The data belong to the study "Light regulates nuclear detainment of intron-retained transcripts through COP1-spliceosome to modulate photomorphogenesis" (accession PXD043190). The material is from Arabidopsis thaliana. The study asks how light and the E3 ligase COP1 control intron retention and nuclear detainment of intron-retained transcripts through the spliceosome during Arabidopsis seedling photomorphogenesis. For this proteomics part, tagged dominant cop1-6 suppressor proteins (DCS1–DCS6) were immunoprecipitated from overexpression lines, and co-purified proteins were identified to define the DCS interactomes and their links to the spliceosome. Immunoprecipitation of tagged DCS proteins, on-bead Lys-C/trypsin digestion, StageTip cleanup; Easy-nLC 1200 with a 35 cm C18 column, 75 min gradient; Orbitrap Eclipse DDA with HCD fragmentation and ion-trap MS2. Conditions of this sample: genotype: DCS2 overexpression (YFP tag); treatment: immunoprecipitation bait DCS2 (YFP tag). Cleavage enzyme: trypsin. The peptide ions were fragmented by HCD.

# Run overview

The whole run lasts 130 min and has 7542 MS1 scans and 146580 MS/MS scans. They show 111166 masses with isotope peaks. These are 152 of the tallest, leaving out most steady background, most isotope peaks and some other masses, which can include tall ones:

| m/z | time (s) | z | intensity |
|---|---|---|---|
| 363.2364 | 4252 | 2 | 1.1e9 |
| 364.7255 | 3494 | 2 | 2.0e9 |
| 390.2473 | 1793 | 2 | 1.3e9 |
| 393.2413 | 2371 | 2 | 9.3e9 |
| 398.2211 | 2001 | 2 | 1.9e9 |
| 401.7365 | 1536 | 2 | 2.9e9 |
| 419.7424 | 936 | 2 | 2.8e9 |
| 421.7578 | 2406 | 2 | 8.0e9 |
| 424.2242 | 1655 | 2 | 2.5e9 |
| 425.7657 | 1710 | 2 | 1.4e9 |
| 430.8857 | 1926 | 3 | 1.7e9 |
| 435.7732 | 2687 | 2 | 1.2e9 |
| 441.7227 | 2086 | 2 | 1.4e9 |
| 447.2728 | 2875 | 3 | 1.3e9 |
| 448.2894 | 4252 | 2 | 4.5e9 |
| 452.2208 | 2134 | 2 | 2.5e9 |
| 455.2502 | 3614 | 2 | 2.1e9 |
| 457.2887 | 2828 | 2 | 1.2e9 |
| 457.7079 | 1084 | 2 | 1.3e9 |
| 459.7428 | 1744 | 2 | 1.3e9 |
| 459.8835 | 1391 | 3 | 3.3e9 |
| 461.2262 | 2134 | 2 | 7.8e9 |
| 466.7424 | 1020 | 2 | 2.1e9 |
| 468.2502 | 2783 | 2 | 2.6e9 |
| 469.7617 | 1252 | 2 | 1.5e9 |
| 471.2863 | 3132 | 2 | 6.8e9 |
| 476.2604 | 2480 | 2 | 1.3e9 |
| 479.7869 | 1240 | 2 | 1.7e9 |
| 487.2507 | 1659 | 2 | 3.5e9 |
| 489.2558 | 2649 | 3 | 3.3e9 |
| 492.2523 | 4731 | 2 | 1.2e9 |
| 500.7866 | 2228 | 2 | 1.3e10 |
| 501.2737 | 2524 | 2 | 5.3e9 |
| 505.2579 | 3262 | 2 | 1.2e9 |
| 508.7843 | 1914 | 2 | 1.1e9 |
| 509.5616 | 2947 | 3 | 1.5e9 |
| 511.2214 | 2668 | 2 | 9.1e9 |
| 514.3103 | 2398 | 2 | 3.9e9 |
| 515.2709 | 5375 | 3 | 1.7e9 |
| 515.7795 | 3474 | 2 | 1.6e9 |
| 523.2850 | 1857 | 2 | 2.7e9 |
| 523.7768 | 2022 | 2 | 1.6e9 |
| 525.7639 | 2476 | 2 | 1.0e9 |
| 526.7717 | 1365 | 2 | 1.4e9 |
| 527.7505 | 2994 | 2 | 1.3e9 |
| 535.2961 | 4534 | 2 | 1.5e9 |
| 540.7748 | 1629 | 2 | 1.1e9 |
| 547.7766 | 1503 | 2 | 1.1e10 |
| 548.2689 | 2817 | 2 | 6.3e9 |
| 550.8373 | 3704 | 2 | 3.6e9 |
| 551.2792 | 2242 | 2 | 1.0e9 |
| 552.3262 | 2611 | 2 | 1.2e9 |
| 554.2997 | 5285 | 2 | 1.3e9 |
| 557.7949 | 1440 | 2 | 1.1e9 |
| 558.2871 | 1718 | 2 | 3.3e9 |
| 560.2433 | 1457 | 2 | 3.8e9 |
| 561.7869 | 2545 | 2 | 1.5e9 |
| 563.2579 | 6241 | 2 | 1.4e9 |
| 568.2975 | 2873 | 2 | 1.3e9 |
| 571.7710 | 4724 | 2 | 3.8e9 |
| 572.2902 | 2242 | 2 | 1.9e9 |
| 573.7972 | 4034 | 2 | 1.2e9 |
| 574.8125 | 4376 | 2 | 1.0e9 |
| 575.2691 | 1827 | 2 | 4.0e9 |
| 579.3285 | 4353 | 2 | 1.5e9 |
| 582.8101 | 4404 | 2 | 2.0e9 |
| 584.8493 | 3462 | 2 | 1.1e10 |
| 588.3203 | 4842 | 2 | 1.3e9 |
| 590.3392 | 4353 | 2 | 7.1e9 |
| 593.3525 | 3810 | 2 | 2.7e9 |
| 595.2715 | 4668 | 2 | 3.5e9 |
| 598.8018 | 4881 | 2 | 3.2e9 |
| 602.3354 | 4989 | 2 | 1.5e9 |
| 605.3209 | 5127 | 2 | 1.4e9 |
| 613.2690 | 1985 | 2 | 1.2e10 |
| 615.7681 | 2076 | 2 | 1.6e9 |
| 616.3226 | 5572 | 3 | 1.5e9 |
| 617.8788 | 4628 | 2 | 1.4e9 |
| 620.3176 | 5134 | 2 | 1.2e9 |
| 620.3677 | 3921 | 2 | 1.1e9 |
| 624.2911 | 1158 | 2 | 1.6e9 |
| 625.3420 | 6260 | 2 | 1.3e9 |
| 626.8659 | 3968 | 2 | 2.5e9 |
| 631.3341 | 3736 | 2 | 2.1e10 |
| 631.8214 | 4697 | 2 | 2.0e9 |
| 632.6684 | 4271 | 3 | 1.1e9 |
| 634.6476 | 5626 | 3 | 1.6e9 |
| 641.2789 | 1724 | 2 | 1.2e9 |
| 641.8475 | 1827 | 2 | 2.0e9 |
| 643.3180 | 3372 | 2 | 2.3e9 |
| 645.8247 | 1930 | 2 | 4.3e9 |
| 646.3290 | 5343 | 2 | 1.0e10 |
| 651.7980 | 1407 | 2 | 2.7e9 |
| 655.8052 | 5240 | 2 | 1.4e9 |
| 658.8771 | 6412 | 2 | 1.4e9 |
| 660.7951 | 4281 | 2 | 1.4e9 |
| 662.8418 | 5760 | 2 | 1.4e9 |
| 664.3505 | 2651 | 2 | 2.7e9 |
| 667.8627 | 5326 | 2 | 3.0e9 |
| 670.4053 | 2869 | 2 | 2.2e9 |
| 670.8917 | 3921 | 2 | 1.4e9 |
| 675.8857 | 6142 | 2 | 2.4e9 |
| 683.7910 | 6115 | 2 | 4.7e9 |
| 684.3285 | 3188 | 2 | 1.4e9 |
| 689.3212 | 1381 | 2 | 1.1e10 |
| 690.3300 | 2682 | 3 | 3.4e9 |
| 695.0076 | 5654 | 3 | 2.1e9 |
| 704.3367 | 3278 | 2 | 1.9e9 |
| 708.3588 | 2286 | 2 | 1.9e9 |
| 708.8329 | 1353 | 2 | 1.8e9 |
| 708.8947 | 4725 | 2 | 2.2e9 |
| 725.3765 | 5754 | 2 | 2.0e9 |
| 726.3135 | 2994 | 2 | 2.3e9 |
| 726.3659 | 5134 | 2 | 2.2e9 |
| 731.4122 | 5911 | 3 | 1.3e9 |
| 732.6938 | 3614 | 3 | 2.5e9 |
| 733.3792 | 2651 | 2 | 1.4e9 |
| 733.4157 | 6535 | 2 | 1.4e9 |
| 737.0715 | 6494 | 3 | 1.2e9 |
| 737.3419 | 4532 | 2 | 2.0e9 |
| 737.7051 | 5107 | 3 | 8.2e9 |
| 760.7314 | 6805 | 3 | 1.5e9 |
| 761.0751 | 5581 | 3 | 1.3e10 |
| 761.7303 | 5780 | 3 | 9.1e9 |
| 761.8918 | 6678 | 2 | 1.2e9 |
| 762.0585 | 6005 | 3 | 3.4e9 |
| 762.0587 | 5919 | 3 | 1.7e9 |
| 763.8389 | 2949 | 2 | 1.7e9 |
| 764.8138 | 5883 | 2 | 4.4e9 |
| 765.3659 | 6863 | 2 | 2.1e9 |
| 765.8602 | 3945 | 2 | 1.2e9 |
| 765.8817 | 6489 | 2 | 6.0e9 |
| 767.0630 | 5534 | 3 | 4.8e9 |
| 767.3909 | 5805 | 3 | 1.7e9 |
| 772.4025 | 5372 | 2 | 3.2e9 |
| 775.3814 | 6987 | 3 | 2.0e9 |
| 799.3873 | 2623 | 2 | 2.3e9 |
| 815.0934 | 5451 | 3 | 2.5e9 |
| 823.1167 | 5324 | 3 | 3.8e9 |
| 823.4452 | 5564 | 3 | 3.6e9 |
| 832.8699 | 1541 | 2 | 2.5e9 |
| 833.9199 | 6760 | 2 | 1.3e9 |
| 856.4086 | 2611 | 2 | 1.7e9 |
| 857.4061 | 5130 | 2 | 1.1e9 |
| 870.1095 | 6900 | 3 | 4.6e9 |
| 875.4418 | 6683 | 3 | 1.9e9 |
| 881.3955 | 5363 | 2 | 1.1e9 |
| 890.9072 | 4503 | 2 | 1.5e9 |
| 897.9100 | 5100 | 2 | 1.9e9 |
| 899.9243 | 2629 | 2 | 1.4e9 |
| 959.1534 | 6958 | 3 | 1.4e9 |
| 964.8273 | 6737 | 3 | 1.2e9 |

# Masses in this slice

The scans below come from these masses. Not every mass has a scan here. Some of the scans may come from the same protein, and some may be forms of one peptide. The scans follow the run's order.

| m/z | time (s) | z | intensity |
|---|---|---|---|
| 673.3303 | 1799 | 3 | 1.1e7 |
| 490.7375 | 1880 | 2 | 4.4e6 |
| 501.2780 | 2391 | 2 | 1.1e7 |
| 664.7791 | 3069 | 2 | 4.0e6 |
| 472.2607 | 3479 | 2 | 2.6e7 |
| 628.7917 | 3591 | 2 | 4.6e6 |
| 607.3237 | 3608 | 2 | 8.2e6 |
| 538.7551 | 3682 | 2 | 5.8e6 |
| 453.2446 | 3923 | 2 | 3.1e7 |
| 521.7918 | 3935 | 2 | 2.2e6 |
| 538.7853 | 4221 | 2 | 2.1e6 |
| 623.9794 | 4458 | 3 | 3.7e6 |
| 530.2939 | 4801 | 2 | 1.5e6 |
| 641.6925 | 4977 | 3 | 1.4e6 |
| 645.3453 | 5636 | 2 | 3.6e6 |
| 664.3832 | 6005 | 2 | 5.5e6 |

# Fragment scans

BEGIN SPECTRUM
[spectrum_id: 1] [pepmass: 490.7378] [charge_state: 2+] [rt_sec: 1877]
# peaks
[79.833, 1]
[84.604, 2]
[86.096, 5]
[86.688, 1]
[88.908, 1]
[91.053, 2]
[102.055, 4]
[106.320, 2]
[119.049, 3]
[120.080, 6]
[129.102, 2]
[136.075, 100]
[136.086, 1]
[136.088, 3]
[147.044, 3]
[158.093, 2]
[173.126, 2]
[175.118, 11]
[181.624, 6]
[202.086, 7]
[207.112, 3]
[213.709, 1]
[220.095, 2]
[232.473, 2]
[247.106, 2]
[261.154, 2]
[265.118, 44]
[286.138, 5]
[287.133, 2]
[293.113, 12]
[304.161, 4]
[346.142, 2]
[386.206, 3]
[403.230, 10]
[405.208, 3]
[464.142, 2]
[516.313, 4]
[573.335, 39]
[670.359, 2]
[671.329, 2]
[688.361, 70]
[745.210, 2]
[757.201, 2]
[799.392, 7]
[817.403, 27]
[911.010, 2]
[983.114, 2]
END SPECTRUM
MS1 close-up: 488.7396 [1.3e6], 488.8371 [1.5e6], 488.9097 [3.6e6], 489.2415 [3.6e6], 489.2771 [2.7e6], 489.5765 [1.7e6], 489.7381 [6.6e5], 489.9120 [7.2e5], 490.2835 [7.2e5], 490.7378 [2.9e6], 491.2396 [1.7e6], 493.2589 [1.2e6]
ID: YEDGLVER (99%)
Labelled peaks: 175.118 -> y1+ | 304.161 -> y2+ | 403.230 -> y3+ | 516.313 -> y4+ | 573.335 -> y5+ | 688.361 -> y6+ | 817.403 -> y7+ | 293.113 -> b2+ | 158.093 -> y1-NH3+ | 287.133 -> y2-NH3+ | 386.206 -> y3-NH3+ | 671.329 -> y6-NH3+ | 799.392 -> y7-H2O+ | 265.118 -> a2+ | 286.138 -> DGL internal | 86.096 -> imm(L/I) | 102.055 -> imm(E) | 136.075 -> imm(Y)

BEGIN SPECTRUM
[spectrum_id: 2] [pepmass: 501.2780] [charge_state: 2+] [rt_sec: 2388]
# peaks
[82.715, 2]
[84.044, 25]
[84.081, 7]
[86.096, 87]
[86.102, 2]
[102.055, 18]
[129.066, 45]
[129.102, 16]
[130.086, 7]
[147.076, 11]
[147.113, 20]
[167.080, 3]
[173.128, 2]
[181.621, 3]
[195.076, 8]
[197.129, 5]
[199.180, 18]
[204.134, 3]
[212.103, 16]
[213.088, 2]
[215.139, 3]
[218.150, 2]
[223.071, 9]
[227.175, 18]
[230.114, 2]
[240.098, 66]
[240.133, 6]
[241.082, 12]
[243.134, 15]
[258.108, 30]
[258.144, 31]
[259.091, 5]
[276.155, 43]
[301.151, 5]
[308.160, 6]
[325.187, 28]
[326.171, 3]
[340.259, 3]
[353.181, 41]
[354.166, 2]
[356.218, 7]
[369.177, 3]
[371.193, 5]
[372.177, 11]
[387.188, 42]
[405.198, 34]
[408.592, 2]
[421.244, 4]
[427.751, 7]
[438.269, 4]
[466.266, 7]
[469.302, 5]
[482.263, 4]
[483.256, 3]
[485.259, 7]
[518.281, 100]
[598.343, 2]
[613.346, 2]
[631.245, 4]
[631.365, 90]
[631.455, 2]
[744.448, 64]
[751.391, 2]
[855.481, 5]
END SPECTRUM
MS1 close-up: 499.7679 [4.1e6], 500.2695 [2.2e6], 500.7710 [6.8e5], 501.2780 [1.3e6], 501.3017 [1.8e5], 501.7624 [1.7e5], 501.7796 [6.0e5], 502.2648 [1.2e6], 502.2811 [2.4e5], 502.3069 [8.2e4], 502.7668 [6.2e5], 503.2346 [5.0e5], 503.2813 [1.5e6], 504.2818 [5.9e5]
ID: QELLEIEK (75%); alternatively QELLIEEK (25%)
Two adjacent residues could be the other way round.
Labelled peaks (top candidate): 147.113 -> y1+ | 276.155 -> y2+ | 518.281 -> y4+ | 631.365 -> y5+ | 744.448 -> y6+ | 258.108 -> b2+ | 371.193 -> b3+ | 129.102 -> y1-H2O+ | 130.086 -> y1-NH3+ | 258.144 -> y2-H2O+ | 855.481 -> y7-H2O+ | 240.098 -> b2-H2O+ | 241.082 -> b2-NH3+ | 353.181 -> b3-H2O+ | 354.166 -> b3-NH3+ | 466.266 -> b4-H2O+ | 230.114 -> a2+ | 199.180 -> LL-CO internal | 215.139 -> EL-CO internal | 227.175 -> LL internal | 243.134 -> EL internal | 356.218 -> ELL internal | 372.177 -> EIE internal | 469.302 -> LLEI internal | 485.259 -> ELLE internal | 84.044 -> imm(E-H2O) | 84.081 -> imm(K-NH3) | 86.096 -> imm(L/I) | 102.055 -> imm(E)

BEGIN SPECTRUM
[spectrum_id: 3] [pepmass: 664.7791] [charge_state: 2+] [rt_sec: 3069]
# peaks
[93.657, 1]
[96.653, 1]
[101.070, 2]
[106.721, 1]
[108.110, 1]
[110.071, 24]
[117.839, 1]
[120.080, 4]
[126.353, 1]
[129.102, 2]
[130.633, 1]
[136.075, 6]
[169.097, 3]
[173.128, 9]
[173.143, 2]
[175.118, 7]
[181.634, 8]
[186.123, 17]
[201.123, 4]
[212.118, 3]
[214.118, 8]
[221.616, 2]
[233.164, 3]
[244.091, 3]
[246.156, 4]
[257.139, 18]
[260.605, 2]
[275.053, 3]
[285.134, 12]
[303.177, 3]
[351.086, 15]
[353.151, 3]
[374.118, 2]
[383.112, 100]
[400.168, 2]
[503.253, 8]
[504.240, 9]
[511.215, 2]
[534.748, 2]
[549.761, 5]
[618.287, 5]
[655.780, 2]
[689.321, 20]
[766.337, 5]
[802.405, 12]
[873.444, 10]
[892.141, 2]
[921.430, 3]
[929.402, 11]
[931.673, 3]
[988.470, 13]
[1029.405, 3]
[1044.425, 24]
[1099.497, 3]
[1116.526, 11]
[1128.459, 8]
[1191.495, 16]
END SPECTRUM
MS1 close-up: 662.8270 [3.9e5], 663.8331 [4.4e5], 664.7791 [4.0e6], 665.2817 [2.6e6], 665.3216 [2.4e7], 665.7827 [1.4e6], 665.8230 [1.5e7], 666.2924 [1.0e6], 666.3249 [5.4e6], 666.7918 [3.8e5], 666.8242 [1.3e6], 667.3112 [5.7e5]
ID: HFDYFDEEAR (99%)
Labelled peaks: 175.118 -> y1+ | 246.156 -> y2+ | 504.240 -> y4+ | 766.337 -> y6+ | 929.402 -> y7+ | 1044.425 -> y8+ | 1191.495 -> y9+ | 285.134 -> b2+ | 257.139 -> a2+ | 655.780 -> prec-H2O++ | 374.118 -> DEE internal | 110.071 -> imm(H) | 120.080 -> imm(F) | 136.075 -> imm(Y)
Looks chimeric with: NVQDAIADAEQR (2+, m/z 665.32): 214.118 -> b2+ | 303.177 -> y2+ | 503.253 -> y4+ | 618.287 -> y5+ | 689.321 -> y6+ | 802.405 -> y7+ | 873.444 -> y8+ | 988.470 -> y9+ | 1116.526 -> y10+

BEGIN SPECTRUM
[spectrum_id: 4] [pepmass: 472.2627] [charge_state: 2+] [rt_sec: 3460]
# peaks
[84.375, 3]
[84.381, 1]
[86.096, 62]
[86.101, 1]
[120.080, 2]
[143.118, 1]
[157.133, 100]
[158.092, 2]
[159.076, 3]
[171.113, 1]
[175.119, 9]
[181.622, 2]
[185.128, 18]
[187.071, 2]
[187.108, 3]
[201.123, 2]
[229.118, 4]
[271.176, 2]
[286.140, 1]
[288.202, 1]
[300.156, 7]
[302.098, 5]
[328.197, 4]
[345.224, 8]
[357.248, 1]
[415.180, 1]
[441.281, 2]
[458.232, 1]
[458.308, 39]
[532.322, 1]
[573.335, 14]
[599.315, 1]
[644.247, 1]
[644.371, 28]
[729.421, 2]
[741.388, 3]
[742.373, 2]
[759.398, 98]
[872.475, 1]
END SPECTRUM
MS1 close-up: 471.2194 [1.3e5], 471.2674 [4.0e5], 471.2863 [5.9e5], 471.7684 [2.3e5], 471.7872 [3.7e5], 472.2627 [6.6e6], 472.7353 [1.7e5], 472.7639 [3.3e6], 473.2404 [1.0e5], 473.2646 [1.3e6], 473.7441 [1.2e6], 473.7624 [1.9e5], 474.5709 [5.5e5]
ID: AIDADLGLR (99%)
Labelled peaks: 175.119 -> y1+ | 288.202 -> y2+ | 345.224 -> y3+ | 458.308 -> y4+ | 573.335 -> y5+ | 644.371 -> y6+ | 759.398 -> y7+ | 872.475 -> y8+ | 185.128 -> b2+ | 300.156 -> b3+ | 158.092 -> y1-NH3+ | 271.176 -> y2-NH3+ | 328.197 -> y3-NH3+ | 441.281 -> y4-NH3+ | 741.388 -> y7-H2O+ | 742.373 -> y7-NH3+ | 157.133 -> a2+ | 143.118 -> LG-CO internal | 159.076 -> DA-CO internal | 171.113 -> LG internal | 187.071 -> DA internal | 201.123 -> ID-CO internal | 229.118 -> ID internal | 286.140 -> DLG internal | 302.098 -> DAD internal | 415.180 -> IDAD internal | 86.096 -> imm(L/I)

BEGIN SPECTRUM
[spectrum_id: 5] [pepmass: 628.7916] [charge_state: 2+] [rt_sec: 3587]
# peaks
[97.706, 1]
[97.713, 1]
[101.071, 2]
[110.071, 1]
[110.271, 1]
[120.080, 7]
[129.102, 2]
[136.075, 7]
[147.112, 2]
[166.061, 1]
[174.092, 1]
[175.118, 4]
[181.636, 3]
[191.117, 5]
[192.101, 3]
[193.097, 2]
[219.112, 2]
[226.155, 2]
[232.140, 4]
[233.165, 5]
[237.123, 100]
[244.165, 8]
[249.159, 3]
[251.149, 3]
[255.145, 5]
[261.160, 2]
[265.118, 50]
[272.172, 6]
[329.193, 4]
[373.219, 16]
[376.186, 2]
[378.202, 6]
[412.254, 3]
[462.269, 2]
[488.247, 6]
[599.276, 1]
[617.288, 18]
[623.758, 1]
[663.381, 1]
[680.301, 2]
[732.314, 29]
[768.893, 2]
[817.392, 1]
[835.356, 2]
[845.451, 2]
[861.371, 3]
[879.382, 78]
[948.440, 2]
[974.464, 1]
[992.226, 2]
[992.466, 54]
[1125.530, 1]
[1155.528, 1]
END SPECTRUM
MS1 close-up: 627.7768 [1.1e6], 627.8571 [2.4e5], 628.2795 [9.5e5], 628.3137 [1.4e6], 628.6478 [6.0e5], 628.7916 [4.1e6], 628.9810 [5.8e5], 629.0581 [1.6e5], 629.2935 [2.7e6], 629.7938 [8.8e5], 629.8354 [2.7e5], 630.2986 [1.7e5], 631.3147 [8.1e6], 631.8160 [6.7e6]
ID: TYIFDEDTPR (99%)
Labelled peaks: 175.118 -> y1+ | 272.172 -> y2+ | 373.219 -> y3+ | 488.247 -> y4+ | 617.288 -> y5+ | 732.314 -> y6+ | 879.382 -> y7+ | 992.466 -> y8+ | 1155.528 -> y9+ | 265.118 -> b2+ | 378.202 -> b3+ | 255.145 -> y2-NH3+ | 599.276 -> y5-H2O+ | 861.371 -> y7-H2O+ | 974.464 -> y8-H2O+ | 237.123 -> a2+ | 233.165 -> IF-CO internal | 261.160 -> IF internal | 376.186 -> IFD internal | 120.080 -> imm(F) | 136.075 -> imm(Y)

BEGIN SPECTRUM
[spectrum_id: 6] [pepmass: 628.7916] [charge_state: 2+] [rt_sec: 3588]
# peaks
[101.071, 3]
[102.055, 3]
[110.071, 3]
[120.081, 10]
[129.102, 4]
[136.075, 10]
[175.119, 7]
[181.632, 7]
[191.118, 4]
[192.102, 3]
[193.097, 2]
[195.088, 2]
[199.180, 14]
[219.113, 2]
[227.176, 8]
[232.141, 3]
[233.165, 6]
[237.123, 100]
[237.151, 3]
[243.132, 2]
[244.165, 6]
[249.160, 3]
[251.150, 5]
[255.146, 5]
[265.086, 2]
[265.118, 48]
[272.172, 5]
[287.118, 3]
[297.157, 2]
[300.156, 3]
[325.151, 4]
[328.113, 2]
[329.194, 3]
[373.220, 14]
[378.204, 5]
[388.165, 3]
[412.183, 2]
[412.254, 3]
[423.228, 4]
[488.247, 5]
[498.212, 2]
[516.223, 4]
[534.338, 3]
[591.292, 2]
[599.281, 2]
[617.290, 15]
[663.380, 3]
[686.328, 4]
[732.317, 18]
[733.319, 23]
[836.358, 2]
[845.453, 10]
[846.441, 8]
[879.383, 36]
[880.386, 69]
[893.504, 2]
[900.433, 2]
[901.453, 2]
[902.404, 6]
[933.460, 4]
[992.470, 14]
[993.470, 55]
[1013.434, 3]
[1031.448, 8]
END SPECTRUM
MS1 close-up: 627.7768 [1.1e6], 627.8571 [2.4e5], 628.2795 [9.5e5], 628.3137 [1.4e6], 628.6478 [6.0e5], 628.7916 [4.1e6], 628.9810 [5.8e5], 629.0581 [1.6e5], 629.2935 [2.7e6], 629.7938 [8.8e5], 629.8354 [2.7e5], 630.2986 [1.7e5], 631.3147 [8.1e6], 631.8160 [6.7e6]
Same precursor as scan 5 and at about the same time. Shared peaks include that scan's y1+, y2+, y3+, y4+, y5+, y6+, y7+ and y8+.
ID: TYIFDEDTPR (99%)
Labelled peaks: 175.119 -> y1+ | 272.172 -> y2+ | 373.220 -> y3+ | 488.247 -> y4+ | 617.290 -> y5+ | 732.317 -> y6+ | 879.383 -> y7+ | 992.470 -> y8+ | 265.118 -> b2+ | 378.204 -> b3+ | 255.146 -> y2-NH3+ | 599.281 -> y5-H2O+ | 237.123 -> a2+ | 102.055 -> imm(E) | 120.081 -> imm(F) | 136.075 -> imm(Y)

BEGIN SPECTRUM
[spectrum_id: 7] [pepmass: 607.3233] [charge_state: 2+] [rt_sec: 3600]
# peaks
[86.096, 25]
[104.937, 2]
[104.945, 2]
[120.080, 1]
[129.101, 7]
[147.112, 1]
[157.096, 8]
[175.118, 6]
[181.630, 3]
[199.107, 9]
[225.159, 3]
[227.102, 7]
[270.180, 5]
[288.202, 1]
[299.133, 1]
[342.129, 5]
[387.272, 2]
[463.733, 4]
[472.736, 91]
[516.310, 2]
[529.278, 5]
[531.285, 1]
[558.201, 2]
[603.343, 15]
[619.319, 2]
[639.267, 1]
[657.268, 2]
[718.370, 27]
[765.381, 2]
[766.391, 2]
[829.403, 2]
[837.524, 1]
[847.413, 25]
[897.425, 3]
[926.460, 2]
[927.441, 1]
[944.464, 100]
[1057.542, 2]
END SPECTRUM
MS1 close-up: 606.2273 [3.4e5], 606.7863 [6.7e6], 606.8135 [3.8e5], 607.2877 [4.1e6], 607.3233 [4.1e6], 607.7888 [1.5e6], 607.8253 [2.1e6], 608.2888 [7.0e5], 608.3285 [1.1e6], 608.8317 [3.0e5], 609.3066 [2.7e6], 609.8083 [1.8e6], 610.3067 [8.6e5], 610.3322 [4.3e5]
ID: GVIPEDSEVIR (99%)
Labelled peaks: 175.118 -> y1+ | 288.202 -> y2+ | 387.272 -> y3+ | 516.310 -> y4+ | 603.343 -> y5+ | 718.370 -> y6+ | 847.413 -> y7+ | 944.464 -> y8+ | 472.736 -> y8++ | 1057.542 -> y9+ | 529.278 -> y9++ | 157.096 -> b2+ | 270.180 -> b3+ | 829.403 -> y7-H2O+ | 927.441 -> y8-NH3+ | 463.733 -> y8-H2O++ | 129.101 -> a2+ | 199.107 -> PE-CO internal | 227.102 -> PE internal | 342.129 -> PED internal | 558.201 -> PEDSE internal | 657.268 -> PEDSEV internal | 86.096 -> imm(L/I)

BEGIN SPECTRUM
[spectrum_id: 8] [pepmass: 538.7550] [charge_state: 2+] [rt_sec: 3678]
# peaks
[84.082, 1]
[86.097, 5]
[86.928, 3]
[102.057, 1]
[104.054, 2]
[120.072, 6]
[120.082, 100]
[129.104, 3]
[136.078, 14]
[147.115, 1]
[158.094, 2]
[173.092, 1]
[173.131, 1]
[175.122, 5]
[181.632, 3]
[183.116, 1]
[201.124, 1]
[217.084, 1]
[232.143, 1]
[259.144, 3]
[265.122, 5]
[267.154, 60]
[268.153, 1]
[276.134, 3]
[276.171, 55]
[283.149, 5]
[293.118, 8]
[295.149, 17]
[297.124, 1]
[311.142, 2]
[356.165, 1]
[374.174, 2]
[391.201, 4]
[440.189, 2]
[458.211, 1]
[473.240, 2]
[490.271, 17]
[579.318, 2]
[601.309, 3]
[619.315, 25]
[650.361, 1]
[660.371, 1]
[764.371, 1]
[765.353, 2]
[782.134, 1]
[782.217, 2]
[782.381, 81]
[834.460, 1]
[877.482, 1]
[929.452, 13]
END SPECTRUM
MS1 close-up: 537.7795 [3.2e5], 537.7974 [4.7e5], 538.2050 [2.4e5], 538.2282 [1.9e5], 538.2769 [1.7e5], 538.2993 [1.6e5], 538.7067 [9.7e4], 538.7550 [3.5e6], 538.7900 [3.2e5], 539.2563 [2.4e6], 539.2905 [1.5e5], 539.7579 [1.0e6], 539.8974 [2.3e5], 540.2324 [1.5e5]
ID: FFYEVDTR (99%)
Labelled peaks: 175.122 -> y1+ | 276.171 -> y2+ | 391.201 -> y3+ | 490.271 -> y4+ | 619.315 -> y5+ | 782.381 -> y6+ | 929.452 -> y7+ | 295.149 -> b2+ | 458.211 -> b3+ | 158.094 -> y1-NH3+ | 259.144 -> y2-NH3+ | 374.174 -> y3-NH3+ | 473.240 -> y4-NH3+ | 601.309 -> y5-H2O+ | 764.371 -> y6-H2O+ | 765.353 -> y6-NH3+ | 267.154 -> a2+ | 217.084 -> DT internal | 265.122 -> YE-CO internal | 283.149 -> FY-CO internal | 293.118 -> YE internal | 311.142 -> FY internal | 440.189 -> FYE internal | 102.057 -> imm(E) | 120.082 -> imm(F) | 136.078 -> imm(Y)

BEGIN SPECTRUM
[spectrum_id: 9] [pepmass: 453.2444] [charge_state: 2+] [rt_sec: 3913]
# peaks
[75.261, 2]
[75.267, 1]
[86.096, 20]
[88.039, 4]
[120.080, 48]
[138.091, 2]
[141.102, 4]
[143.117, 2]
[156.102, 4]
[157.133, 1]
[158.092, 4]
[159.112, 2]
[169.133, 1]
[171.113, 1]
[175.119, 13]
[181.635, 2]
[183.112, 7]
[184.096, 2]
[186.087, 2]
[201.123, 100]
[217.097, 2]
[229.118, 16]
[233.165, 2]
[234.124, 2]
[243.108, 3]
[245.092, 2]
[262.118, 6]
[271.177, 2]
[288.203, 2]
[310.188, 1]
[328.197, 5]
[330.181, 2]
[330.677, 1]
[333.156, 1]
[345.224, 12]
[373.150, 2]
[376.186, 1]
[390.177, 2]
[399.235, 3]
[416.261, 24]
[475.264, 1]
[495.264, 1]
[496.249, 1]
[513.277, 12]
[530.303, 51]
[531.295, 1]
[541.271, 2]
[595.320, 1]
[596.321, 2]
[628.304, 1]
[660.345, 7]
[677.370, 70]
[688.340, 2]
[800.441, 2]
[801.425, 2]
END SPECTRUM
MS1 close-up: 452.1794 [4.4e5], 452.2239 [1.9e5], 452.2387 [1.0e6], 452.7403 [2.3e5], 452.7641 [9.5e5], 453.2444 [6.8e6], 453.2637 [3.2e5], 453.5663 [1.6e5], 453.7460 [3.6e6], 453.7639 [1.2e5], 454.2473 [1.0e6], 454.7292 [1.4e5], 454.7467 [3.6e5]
ID: DLFNQLR (99%)
Labelled peaks: 175.119 -> y1+ | 288.203 -> y2+ | 416.261 -> y3+ | 530.303 -> y4+ | 677.370 -> y5+ | 229.118 -> b2+ | 376.186 -> b3+ | 158.092 -> y1-NH3+ | 271.177 -> y2-NH3+ | 399.235 -> y3-NH3+ | 513.277 -> y4-NH3+ | 660.345 -> y5-NH3+ | 330.677 -> y5-NH3++ | 88.039 -> a1+ | 201.123 -> a2+ | 234.124 -> FN-CO internal | 243.108 -> NQ internal | 262.118 -> FN internal | 390.177 -> FNQ internal | 86.096 -> imm(L/I) | 120.080 -> imm(F)

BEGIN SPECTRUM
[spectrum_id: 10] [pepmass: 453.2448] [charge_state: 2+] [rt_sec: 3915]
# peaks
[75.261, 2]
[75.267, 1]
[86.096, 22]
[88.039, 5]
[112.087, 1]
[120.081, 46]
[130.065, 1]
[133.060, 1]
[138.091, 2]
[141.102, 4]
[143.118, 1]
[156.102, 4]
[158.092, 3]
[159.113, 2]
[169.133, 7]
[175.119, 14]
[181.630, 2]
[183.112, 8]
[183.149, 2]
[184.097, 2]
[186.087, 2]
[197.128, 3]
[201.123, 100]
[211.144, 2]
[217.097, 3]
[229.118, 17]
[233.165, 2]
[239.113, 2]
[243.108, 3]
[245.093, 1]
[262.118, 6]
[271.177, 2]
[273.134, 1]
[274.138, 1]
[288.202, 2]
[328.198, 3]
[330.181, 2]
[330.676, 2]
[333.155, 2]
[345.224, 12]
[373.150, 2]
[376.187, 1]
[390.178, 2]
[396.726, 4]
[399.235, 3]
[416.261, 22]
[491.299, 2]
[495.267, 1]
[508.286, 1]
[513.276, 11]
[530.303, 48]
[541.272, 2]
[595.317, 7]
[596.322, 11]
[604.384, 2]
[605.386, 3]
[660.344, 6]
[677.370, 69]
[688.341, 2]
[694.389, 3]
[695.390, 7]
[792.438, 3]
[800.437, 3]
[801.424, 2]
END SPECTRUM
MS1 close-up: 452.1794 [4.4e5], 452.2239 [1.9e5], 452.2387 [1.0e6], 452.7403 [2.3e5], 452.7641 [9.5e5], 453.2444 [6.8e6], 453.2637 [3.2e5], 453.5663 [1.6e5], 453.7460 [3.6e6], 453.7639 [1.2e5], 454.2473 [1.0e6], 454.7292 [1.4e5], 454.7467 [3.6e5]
Same precursor as scan 9 and at about the same time. Shared peaks include scan 9's b2+, b3+, y1+, y2+, y3+, y4+ and y5+.
ID: DLFNQLR (98%)
Labelled peaks: 175.119 -> y1+ | 288.202 -> y2+ | 416.261 -> y3+ | 530.303 -> y4+ | 677.370 -> y5+ | 229.118 -> b2+ | 376.187 -> b3+ | 158.092 -> y1-NH3+ | 271.177 -> y2-NH3+ | 399.235 -> y3-NH3+ | 513.276 -> y4-NH3+ | 660.344 -> y5-NH3+ | 330.676 -> y5-NH3++ | 88.039 -> a1+ | 201.123 -> a2+ | 243.108 -> NQ internal | 262.118 -> FN internal | 390.178 -> FNQ internal | 86.096 -> imm(L/I) | 112.087 -> imm(R-NH3) | 120.081 -> imm(F)

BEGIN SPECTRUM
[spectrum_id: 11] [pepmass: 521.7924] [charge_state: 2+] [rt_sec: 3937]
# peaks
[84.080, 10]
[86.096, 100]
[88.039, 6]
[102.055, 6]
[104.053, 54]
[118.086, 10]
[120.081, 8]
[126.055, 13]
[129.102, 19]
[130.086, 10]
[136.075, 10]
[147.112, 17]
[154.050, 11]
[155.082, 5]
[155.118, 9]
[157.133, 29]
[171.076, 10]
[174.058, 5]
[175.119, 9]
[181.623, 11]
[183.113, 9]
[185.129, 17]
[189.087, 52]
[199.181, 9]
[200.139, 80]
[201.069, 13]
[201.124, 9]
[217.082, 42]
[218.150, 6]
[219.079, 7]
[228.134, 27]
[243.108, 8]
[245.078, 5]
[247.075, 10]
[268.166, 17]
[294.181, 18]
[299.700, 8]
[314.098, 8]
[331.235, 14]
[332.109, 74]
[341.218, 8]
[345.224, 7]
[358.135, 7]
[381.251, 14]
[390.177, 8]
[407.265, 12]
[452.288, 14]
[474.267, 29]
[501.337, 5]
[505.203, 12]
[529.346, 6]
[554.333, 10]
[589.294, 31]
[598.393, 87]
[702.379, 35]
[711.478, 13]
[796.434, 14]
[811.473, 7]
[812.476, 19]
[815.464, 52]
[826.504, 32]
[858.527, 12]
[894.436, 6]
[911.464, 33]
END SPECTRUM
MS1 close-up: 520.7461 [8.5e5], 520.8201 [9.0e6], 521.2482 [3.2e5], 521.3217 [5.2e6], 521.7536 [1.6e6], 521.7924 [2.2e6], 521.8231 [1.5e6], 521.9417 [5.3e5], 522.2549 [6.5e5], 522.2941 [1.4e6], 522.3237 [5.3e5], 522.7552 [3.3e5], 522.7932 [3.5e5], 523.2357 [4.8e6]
ID: SEDLPGILAK (99%)
Labelled peaks: 147.112 -> y1+ | 218.150 -> y2+ | 331.235 -> y3+ | 501.337 -> y5+ | 598.393 -> y6+ | 299.700 -> y6++ | 711.478 -> y7+ | 826.504 -> y8+ | 217.082 -> b2+ | 332.109 -> b3+ | 129.102 -> y1-H2O+ | 130.086 -> y1-NH3+ | 200.139 -> y2-H2O+ | 201.124 -> y2-NH3+ | 314.098 -> b3-H2O+ | 189.087 -> a2+ | 268.166 -> LPG internal | 381.251 -> LPGI internal | 452.288 -> PGILA internal | 84.080 -> imm(K-NH3) | 86.096 -> imm(L/I) | 88.039 -> imm(D) | 102.055 -> imm(E)

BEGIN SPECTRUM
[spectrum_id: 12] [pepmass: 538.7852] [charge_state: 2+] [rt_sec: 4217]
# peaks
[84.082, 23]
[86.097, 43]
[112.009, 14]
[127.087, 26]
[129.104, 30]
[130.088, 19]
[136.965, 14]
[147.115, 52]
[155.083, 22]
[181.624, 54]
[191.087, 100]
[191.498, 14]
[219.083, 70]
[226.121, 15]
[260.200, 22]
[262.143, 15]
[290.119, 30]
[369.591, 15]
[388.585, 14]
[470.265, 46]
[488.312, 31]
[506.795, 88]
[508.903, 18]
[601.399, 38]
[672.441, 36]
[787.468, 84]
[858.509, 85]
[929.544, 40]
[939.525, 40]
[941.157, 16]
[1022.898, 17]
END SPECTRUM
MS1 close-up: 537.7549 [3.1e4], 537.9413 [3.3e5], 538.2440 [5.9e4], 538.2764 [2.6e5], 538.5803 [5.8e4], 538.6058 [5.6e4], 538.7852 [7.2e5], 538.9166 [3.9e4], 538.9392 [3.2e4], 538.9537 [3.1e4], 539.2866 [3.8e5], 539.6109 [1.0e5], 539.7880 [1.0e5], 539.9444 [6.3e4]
ID: M[+15.9949]AADAIDLLK (99%)
Labelled peaks: 147.115 -> y1+ | 260.200 -> y2+ | 488.312 -> y4+ | 601.399 -> y5+ | 672.441 -> y6+ | 787.468 -> y7+ | 858.509 -> y8+ | 929.544 -> y9+ | 219.083 -> b2+ | 290.119 -> b3+ | 129.104 -> y1-H2O+ | 130.088 -> y1-NH3+ | 155.083 -> b2-CH4SO+ | 226.121 -> b3-CH4SO+ | 191.087 -> a2+ | 506.795 -> prec-CH4SO++ | 84.082 -> imm(K-NH3) | 86.097 -> imm(L/I)

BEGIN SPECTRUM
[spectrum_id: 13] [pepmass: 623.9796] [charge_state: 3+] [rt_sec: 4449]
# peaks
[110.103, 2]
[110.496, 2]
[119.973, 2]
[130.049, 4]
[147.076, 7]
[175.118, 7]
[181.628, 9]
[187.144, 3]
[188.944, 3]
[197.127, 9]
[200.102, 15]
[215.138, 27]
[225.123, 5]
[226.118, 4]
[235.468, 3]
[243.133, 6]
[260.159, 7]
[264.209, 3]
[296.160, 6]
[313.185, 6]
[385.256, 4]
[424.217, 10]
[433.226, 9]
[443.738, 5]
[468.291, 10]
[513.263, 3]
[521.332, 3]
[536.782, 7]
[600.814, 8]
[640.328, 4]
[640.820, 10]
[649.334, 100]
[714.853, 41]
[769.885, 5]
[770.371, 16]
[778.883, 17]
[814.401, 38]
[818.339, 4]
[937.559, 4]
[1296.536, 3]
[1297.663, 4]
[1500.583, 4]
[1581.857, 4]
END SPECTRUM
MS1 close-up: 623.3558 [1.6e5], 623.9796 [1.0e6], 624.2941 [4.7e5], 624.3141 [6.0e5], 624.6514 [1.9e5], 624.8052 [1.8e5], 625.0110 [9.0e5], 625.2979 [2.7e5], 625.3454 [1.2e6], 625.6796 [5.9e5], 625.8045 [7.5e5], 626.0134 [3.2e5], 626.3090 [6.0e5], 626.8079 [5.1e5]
ID: ELAQMPQWSEERPLR (99%)
Labelled peaks: 175.118 -> y1+ | 385.256 -> y3+ | 443.738 -> y7++ | 536.782 -> y8++ | 600.814 -> y9++ | 1297.663 -> y10+ | 649.334 -> y10++ | 714.853 -> y11++ | 778.883 -> y12++ | 814.401 -> y13++ | 243.133 -> b2+ | 640.328 -> y10-H2O++ | 640.820 -> y10-NH3++ | 769.885 -> y12-H2O++ | 770.371 -> y12-NH3++ | 225.123 -> b2-H2O+ | 296.160 -> b3-H2O+ | 424.217 -> b4-H2O+ | 215.138 -> a2+ | 200.102 -> AQ internal | 226.118 -> PQ internal | 313.185 -> LAQ internal

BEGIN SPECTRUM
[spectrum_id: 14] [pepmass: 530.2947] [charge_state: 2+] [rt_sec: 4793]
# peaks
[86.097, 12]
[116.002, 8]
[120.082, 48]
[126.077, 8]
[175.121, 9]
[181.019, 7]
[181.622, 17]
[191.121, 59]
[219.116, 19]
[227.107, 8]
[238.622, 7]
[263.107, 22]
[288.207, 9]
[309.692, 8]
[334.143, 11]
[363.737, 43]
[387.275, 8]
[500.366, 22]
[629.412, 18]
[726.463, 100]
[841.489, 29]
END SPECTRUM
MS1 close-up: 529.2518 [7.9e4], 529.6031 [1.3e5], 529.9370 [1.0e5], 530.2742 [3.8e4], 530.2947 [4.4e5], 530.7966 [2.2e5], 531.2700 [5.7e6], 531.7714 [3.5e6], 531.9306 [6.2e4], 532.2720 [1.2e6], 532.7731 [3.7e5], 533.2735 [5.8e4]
ID: AFDPELVIR (99%)
Labelled peaks: 175.121 -> y1+ | 288.207 -> y2+ | 387.275 -> y3+ | 500.366 -> y4+ | 629.412 -> y5+ | 726.463 -> y6+ | 363.737 -> y6++ | 841.489 -> y7+ | 219.116 -> b2+ | 334.143 -> b3+ | 191.121 -> a2+ | 227.107 -> PE internal | 263.107 -> FD internal | 86.097 -> imm(L/I) | 120.082 -> imm(F)

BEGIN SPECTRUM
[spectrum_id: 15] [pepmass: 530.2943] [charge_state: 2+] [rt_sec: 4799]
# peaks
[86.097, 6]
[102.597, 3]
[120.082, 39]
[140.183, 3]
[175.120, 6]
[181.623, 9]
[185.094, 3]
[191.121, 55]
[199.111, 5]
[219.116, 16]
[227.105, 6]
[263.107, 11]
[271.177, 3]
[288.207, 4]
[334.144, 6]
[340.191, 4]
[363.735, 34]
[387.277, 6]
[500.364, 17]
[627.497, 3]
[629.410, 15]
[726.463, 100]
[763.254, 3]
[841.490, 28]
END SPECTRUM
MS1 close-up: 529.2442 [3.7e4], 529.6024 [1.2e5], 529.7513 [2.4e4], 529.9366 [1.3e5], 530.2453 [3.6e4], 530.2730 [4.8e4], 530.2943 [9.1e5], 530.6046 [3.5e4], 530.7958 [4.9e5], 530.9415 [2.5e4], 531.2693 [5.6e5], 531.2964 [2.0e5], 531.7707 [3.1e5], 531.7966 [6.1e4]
Same precursor as scan 14 and at about the same time. The peaks in common include that scan's y1+, y2+, y3+, y4+, y5+, y6+, y6++ and y7+.
ID: AFDPELVIR (99%)
Labelled peaks: 175.120 -> y1+ | 288.207 -> y2+ | 387.277 -> y3+ | 500.364 -> y4+ | 629.410 -> y5+ | 726.463 -> y6+ | 363.735 -> y6++ | 841.490 -> y7+ | 219.116 -> b2+ | 334.144 -> b3+ | 271.177 -> y2-NH3+ | 191.121 -> a2+ | 199.111 -> PE-CO internal | 227.105 -> PE internal | 263.107 -> FD internal | 340.191 -> PEL internal | 86.097 -> imm(L/I) | 120.082 -> imm(F)

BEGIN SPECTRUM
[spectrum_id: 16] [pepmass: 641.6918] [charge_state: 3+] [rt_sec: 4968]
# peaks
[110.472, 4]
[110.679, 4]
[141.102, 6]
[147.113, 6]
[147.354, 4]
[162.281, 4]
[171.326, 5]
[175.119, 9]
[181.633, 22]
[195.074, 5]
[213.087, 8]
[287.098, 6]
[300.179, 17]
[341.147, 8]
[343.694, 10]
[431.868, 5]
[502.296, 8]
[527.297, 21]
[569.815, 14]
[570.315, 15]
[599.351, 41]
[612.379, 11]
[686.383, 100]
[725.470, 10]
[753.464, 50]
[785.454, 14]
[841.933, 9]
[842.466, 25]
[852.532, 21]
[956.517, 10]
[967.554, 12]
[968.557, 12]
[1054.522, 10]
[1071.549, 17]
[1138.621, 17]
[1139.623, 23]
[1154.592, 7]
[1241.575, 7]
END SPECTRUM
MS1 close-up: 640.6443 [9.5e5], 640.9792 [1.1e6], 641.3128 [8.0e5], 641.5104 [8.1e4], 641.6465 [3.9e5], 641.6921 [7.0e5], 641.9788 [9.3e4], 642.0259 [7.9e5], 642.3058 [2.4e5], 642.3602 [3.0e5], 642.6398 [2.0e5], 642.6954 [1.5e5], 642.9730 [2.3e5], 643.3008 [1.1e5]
ID: RLEQLLVDNGVSPEVVR (99%)
Labelled peaks: 175.119 -> y1+ | 502.296 -> y4+ | 599.351 -> y5+ | 300.179 -> y5++ | 686.383 -> y6+ | 343.694 -> y6++ | 785.454 -> y7+ | 842.466 -> y8+ | 956.517 -> y9+ | 1071.549 -> y10+ | 527.297 -> b4+ | 753.464 -> b6+ | 852.532 -> b7+ | 967.554 -> b8+ | 1138.621 -> b10+ | 569.815 -> b10++ | 1054.522 -> y10-NH3+ | 725.470 -> a6+ | 287.098 -> DNG internal | 570.315 -> b10++ iso1 | 968.557 -> b8+ iso1 | 1139.623 -> b10+ iso1

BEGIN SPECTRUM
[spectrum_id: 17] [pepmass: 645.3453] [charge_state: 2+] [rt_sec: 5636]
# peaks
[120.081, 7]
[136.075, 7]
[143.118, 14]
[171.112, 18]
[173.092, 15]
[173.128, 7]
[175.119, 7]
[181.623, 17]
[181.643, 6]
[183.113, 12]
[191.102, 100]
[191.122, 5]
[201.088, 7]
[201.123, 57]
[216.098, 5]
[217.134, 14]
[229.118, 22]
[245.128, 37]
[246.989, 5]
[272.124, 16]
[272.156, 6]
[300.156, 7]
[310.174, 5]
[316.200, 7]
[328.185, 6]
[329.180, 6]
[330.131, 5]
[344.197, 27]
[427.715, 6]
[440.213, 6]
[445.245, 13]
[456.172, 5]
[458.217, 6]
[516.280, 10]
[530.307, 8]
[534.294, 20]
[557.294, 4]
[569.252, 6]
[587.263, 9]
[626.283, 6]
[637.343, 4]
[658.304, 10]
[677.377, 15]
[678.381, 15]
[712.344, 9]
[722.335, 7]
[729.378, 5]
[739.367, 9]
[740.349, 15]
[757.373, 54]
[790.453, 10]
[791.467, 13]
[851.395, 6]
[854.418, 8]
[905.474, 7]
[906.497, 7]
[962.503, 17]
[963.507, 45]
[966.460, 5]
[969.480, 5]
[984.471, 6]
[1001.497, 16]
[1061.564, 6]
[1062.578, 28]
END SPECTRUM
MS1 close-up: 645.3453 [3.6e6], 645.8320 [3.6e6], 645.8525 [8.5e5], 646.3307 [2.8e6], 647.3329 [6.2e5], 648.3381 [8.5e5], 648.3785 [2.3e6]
Compared with scan 10, this peptide measures about 384.20 Da heavier. Shared peaks include that scan's y1+, y4+ and y5+.
ID: EVVGDLFNQLR (99%)
Labelled peaks: 175.119 -> y1+ | 530.307 -> y4+ | 677.377 -> y5+ | 790.453 -> y6+ | 905.474 -> y7+ | 962.503 -> y8+ | 1061.564 -> y9+ | 229.118 -> b2+ | 328.185 -> b3+ | 310.174 -> b3-H2O+ | 984.471 -> b9-H2O+ | 201.123 -> a2+ | 120.081 -> imm(F)

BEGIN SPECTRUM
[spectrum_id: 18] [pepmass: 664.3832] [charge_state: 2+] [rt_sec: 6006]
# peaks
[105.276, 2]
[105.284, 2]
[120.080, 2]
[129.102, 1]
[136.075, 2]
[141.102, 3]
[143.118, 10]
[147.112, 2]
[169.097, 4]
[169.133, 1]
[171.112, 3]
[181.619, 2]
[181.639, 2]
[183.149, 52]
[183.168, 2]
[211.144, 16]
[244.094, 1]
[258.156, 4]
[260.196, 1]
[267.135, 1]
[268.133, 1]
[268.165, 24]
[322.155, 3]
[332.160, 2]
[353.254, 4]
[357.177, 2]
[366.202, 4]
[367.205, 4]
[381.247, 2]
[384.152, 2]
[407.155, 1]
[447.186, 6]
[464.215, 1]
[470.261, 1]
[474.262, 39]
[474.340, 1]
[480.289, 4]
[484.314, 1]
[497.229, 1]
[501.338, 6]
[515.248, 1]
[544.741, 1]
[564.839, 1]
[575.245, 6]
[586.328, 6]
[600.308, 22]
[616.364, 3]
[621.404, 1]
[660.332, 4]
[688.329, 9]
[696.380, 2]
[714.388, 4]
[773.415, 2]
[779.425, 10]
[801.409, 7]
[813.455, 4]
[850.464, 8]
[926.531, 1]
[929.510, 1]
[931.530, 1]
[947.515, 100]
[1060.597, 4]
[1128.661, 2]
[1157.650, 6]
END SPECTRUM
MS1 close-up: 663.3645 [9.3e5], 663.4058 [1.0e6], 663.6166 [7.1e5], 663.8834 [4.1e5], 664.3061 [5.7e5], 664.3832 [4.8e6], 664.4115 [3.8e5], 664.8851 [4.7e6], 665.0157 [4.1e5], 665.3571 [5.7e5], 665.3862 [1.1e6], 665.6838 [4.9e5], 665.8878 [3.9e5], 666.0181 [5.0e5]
ID: GLPIPAYDQLLK (99%)
Labelled peaks: 147.112 -> y1+ | 260.196 -> y2+ | 501.338 -> y4+ | 616.364 -> y5+ | 779.425 -> y6+ | 850.464 -> y7+ | 947.515 -> y8+ | 474.262 -> y8++ | 1060.597 -> y9+ | 1157.650 -> y10+ | 171.112 -> b2+ | 268.165 -> b3+ | 381.247 -> b4+ | 129.102 -> y1-H2O+ | 484.314 -> y4-NH3+ | 929.510 -> y8-H2O+ | 143.118 -> a2+ | 353.254 -> a4+ | 141.102 -> PA-CO internal | 169.097 -> PA internal | 183.149 -> LP-CO internal | 211.144 -> LP internal | 244.094 -> DQ internal | 332.160 -> PAY internal | 357.177 -> DQL internal | 407.155 -> YDQ internal | 447.186 -> PAYD internal | 470.261 -> DQLL internal | 575.245 -> PAYDQ internal | 688.329 -> PAYDQL internal | 136.075 -> imm(Y)

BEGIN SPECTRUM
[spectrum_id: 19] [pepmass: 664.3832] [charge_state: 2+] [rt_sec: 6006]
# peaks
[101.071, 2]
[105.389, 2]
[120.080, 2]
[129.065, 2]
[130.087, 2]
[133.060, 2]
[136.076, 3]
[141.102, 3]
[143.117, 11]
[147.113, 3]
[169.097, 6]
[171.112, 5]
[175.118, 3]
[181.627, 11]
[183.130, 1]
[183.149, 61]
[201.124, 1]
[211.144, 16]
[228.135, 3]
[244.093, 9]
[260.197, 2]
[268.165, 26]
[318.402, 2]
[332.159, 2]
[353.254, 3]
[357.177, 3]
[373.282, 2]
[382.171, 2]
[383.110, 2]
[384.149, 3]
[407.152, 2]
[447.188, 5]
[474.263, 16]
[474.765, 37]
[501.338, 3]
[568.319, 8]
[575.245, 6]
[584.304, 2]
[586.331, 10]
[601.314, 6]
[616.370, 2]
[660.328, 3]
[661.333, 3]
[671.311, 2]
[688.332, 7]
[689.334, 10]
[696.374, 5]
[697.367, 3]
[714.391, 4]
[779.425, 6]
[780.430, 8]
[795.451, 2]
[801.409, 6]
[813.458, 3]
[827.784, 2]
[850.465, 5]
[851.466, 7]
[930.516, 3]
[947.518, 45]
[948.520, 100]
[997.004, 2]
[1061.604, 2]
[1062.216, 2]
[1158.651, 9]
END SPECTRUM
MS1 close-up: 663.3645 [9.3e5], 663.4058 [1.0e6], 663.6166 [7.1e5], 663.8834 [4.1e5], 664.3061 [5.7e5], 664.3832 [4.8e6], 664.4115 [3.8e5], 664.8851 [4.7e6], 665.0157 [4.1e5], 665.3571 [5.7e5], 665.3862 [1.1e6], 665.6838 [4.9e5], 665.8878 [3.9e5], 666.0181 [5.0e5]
Same precursor as scan 18 and at about the same time. Shared peaks include scan 18's y1+, y2+, y4+, y5+, y6+, y7+, y8+ and y8++.
ID: GLPIPAYDQLLK (99%)
Labelled peaks: 147.113 -> y1+ | 260.197 -> y2+ | 373.282 -> y3+ | 501.338 -> y4+ | 616.370 -> y5+ | 779.425 -> y6+ | 850.465 -> y7+ | 947.518 -> y8+ | 474.263 -> y8++ | 171.112 -> b2+ | 268.165 -> b3+ | 130.087 -> y1-NH3+ | 143.117 -> a2+ | 332.159 -> PAY internal | 357.177 -> DQL internal | 407.152 -> YDQ internal | 447.188 -> PAYD internal | 575.245 -> PAYDQ internal | 688.332 -> PAYDQL internal | 101.071 -> imm(Q) | 136.076 -> imm(Y)

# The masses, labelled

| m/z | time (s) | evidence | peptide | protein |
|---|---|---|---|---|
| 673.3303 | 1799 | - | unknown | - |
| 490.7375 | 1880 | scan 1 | YEDGLVER | Beta-carotene isomerase D27-like C-terminal domain-containing protein (A0A5S9WS17) |
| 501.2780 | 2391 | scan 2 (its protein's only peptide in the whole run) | QELLEIEK (uncertain) | hypothetical protein (A0A7G2ETH6), if the peptide is right (rests on one peptide) |
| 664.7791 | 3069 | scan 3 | HFDYFDEEAR | EDD1 |
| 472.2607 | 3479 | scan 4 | AIDADLGLR | MIND1 |
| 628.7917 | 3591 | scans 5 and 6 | TYIFDEDTPR | HISN1A |
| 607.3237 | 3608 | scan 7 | GVIPEDSEVIR | MIND1 |
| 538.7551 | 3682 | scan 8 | FFYEVDTR | EDD1 |
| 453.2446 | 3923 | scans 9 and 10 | DLFNQLR | K19E20.8 |
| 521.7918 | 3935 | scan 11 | SEDLPGILAK | EDD1 |
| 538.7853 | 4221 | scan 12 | M[+15.9949]AADAIDLLK | HISN1A |
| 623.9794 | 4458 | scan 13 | ELAQMPQWSEERPLR | HISN1A |
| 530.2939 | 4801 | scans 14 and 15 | AFDPELVIR | K19E20.8 |
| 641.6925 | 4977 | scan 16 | RLEQLLVDNGVSPEVVR | EDD1 |
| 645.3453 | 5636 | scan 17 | EVVGDLFNQLR | K19E20.8 |
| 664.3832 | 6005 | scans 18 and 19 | GLPIPAYDQLLK | EDD1 |

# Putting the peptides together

- Scans 3, 8, 11, 16, 18 and 19: 5 peptides of Glycine--tRNA ligase, chloroplastic/mitochondrial 2 (EDD1, Q8L785). These scans cover residues 282-291, 297-308, 512-521, 709-716 and 910-926 of its 1067 residues.
- Scans 4 and 7: 2 peptides of Septum site-determining protein minD homolog, chloroplastic (MIND1, Q9MBA2). These scans cover residues 92-100 and 262-272 of its 326 residues.
- Scans 5, 6, 12 and 13: 3 peptides of ATP phosphoribosyltransferase 1, chloroplastic (HISN1A, Q9S762). These scans cover residues 88-97, 192-206 and 392-401 of its 411 residues.
- Scans 9, 10, 14, 15 and 17: 3 peptides of Uncharacterized protein At5g48960; K19E20.8 (K19E20.8, Q8W4J4). These scans cover residues 218-226 and 513-523 of its 642 residues.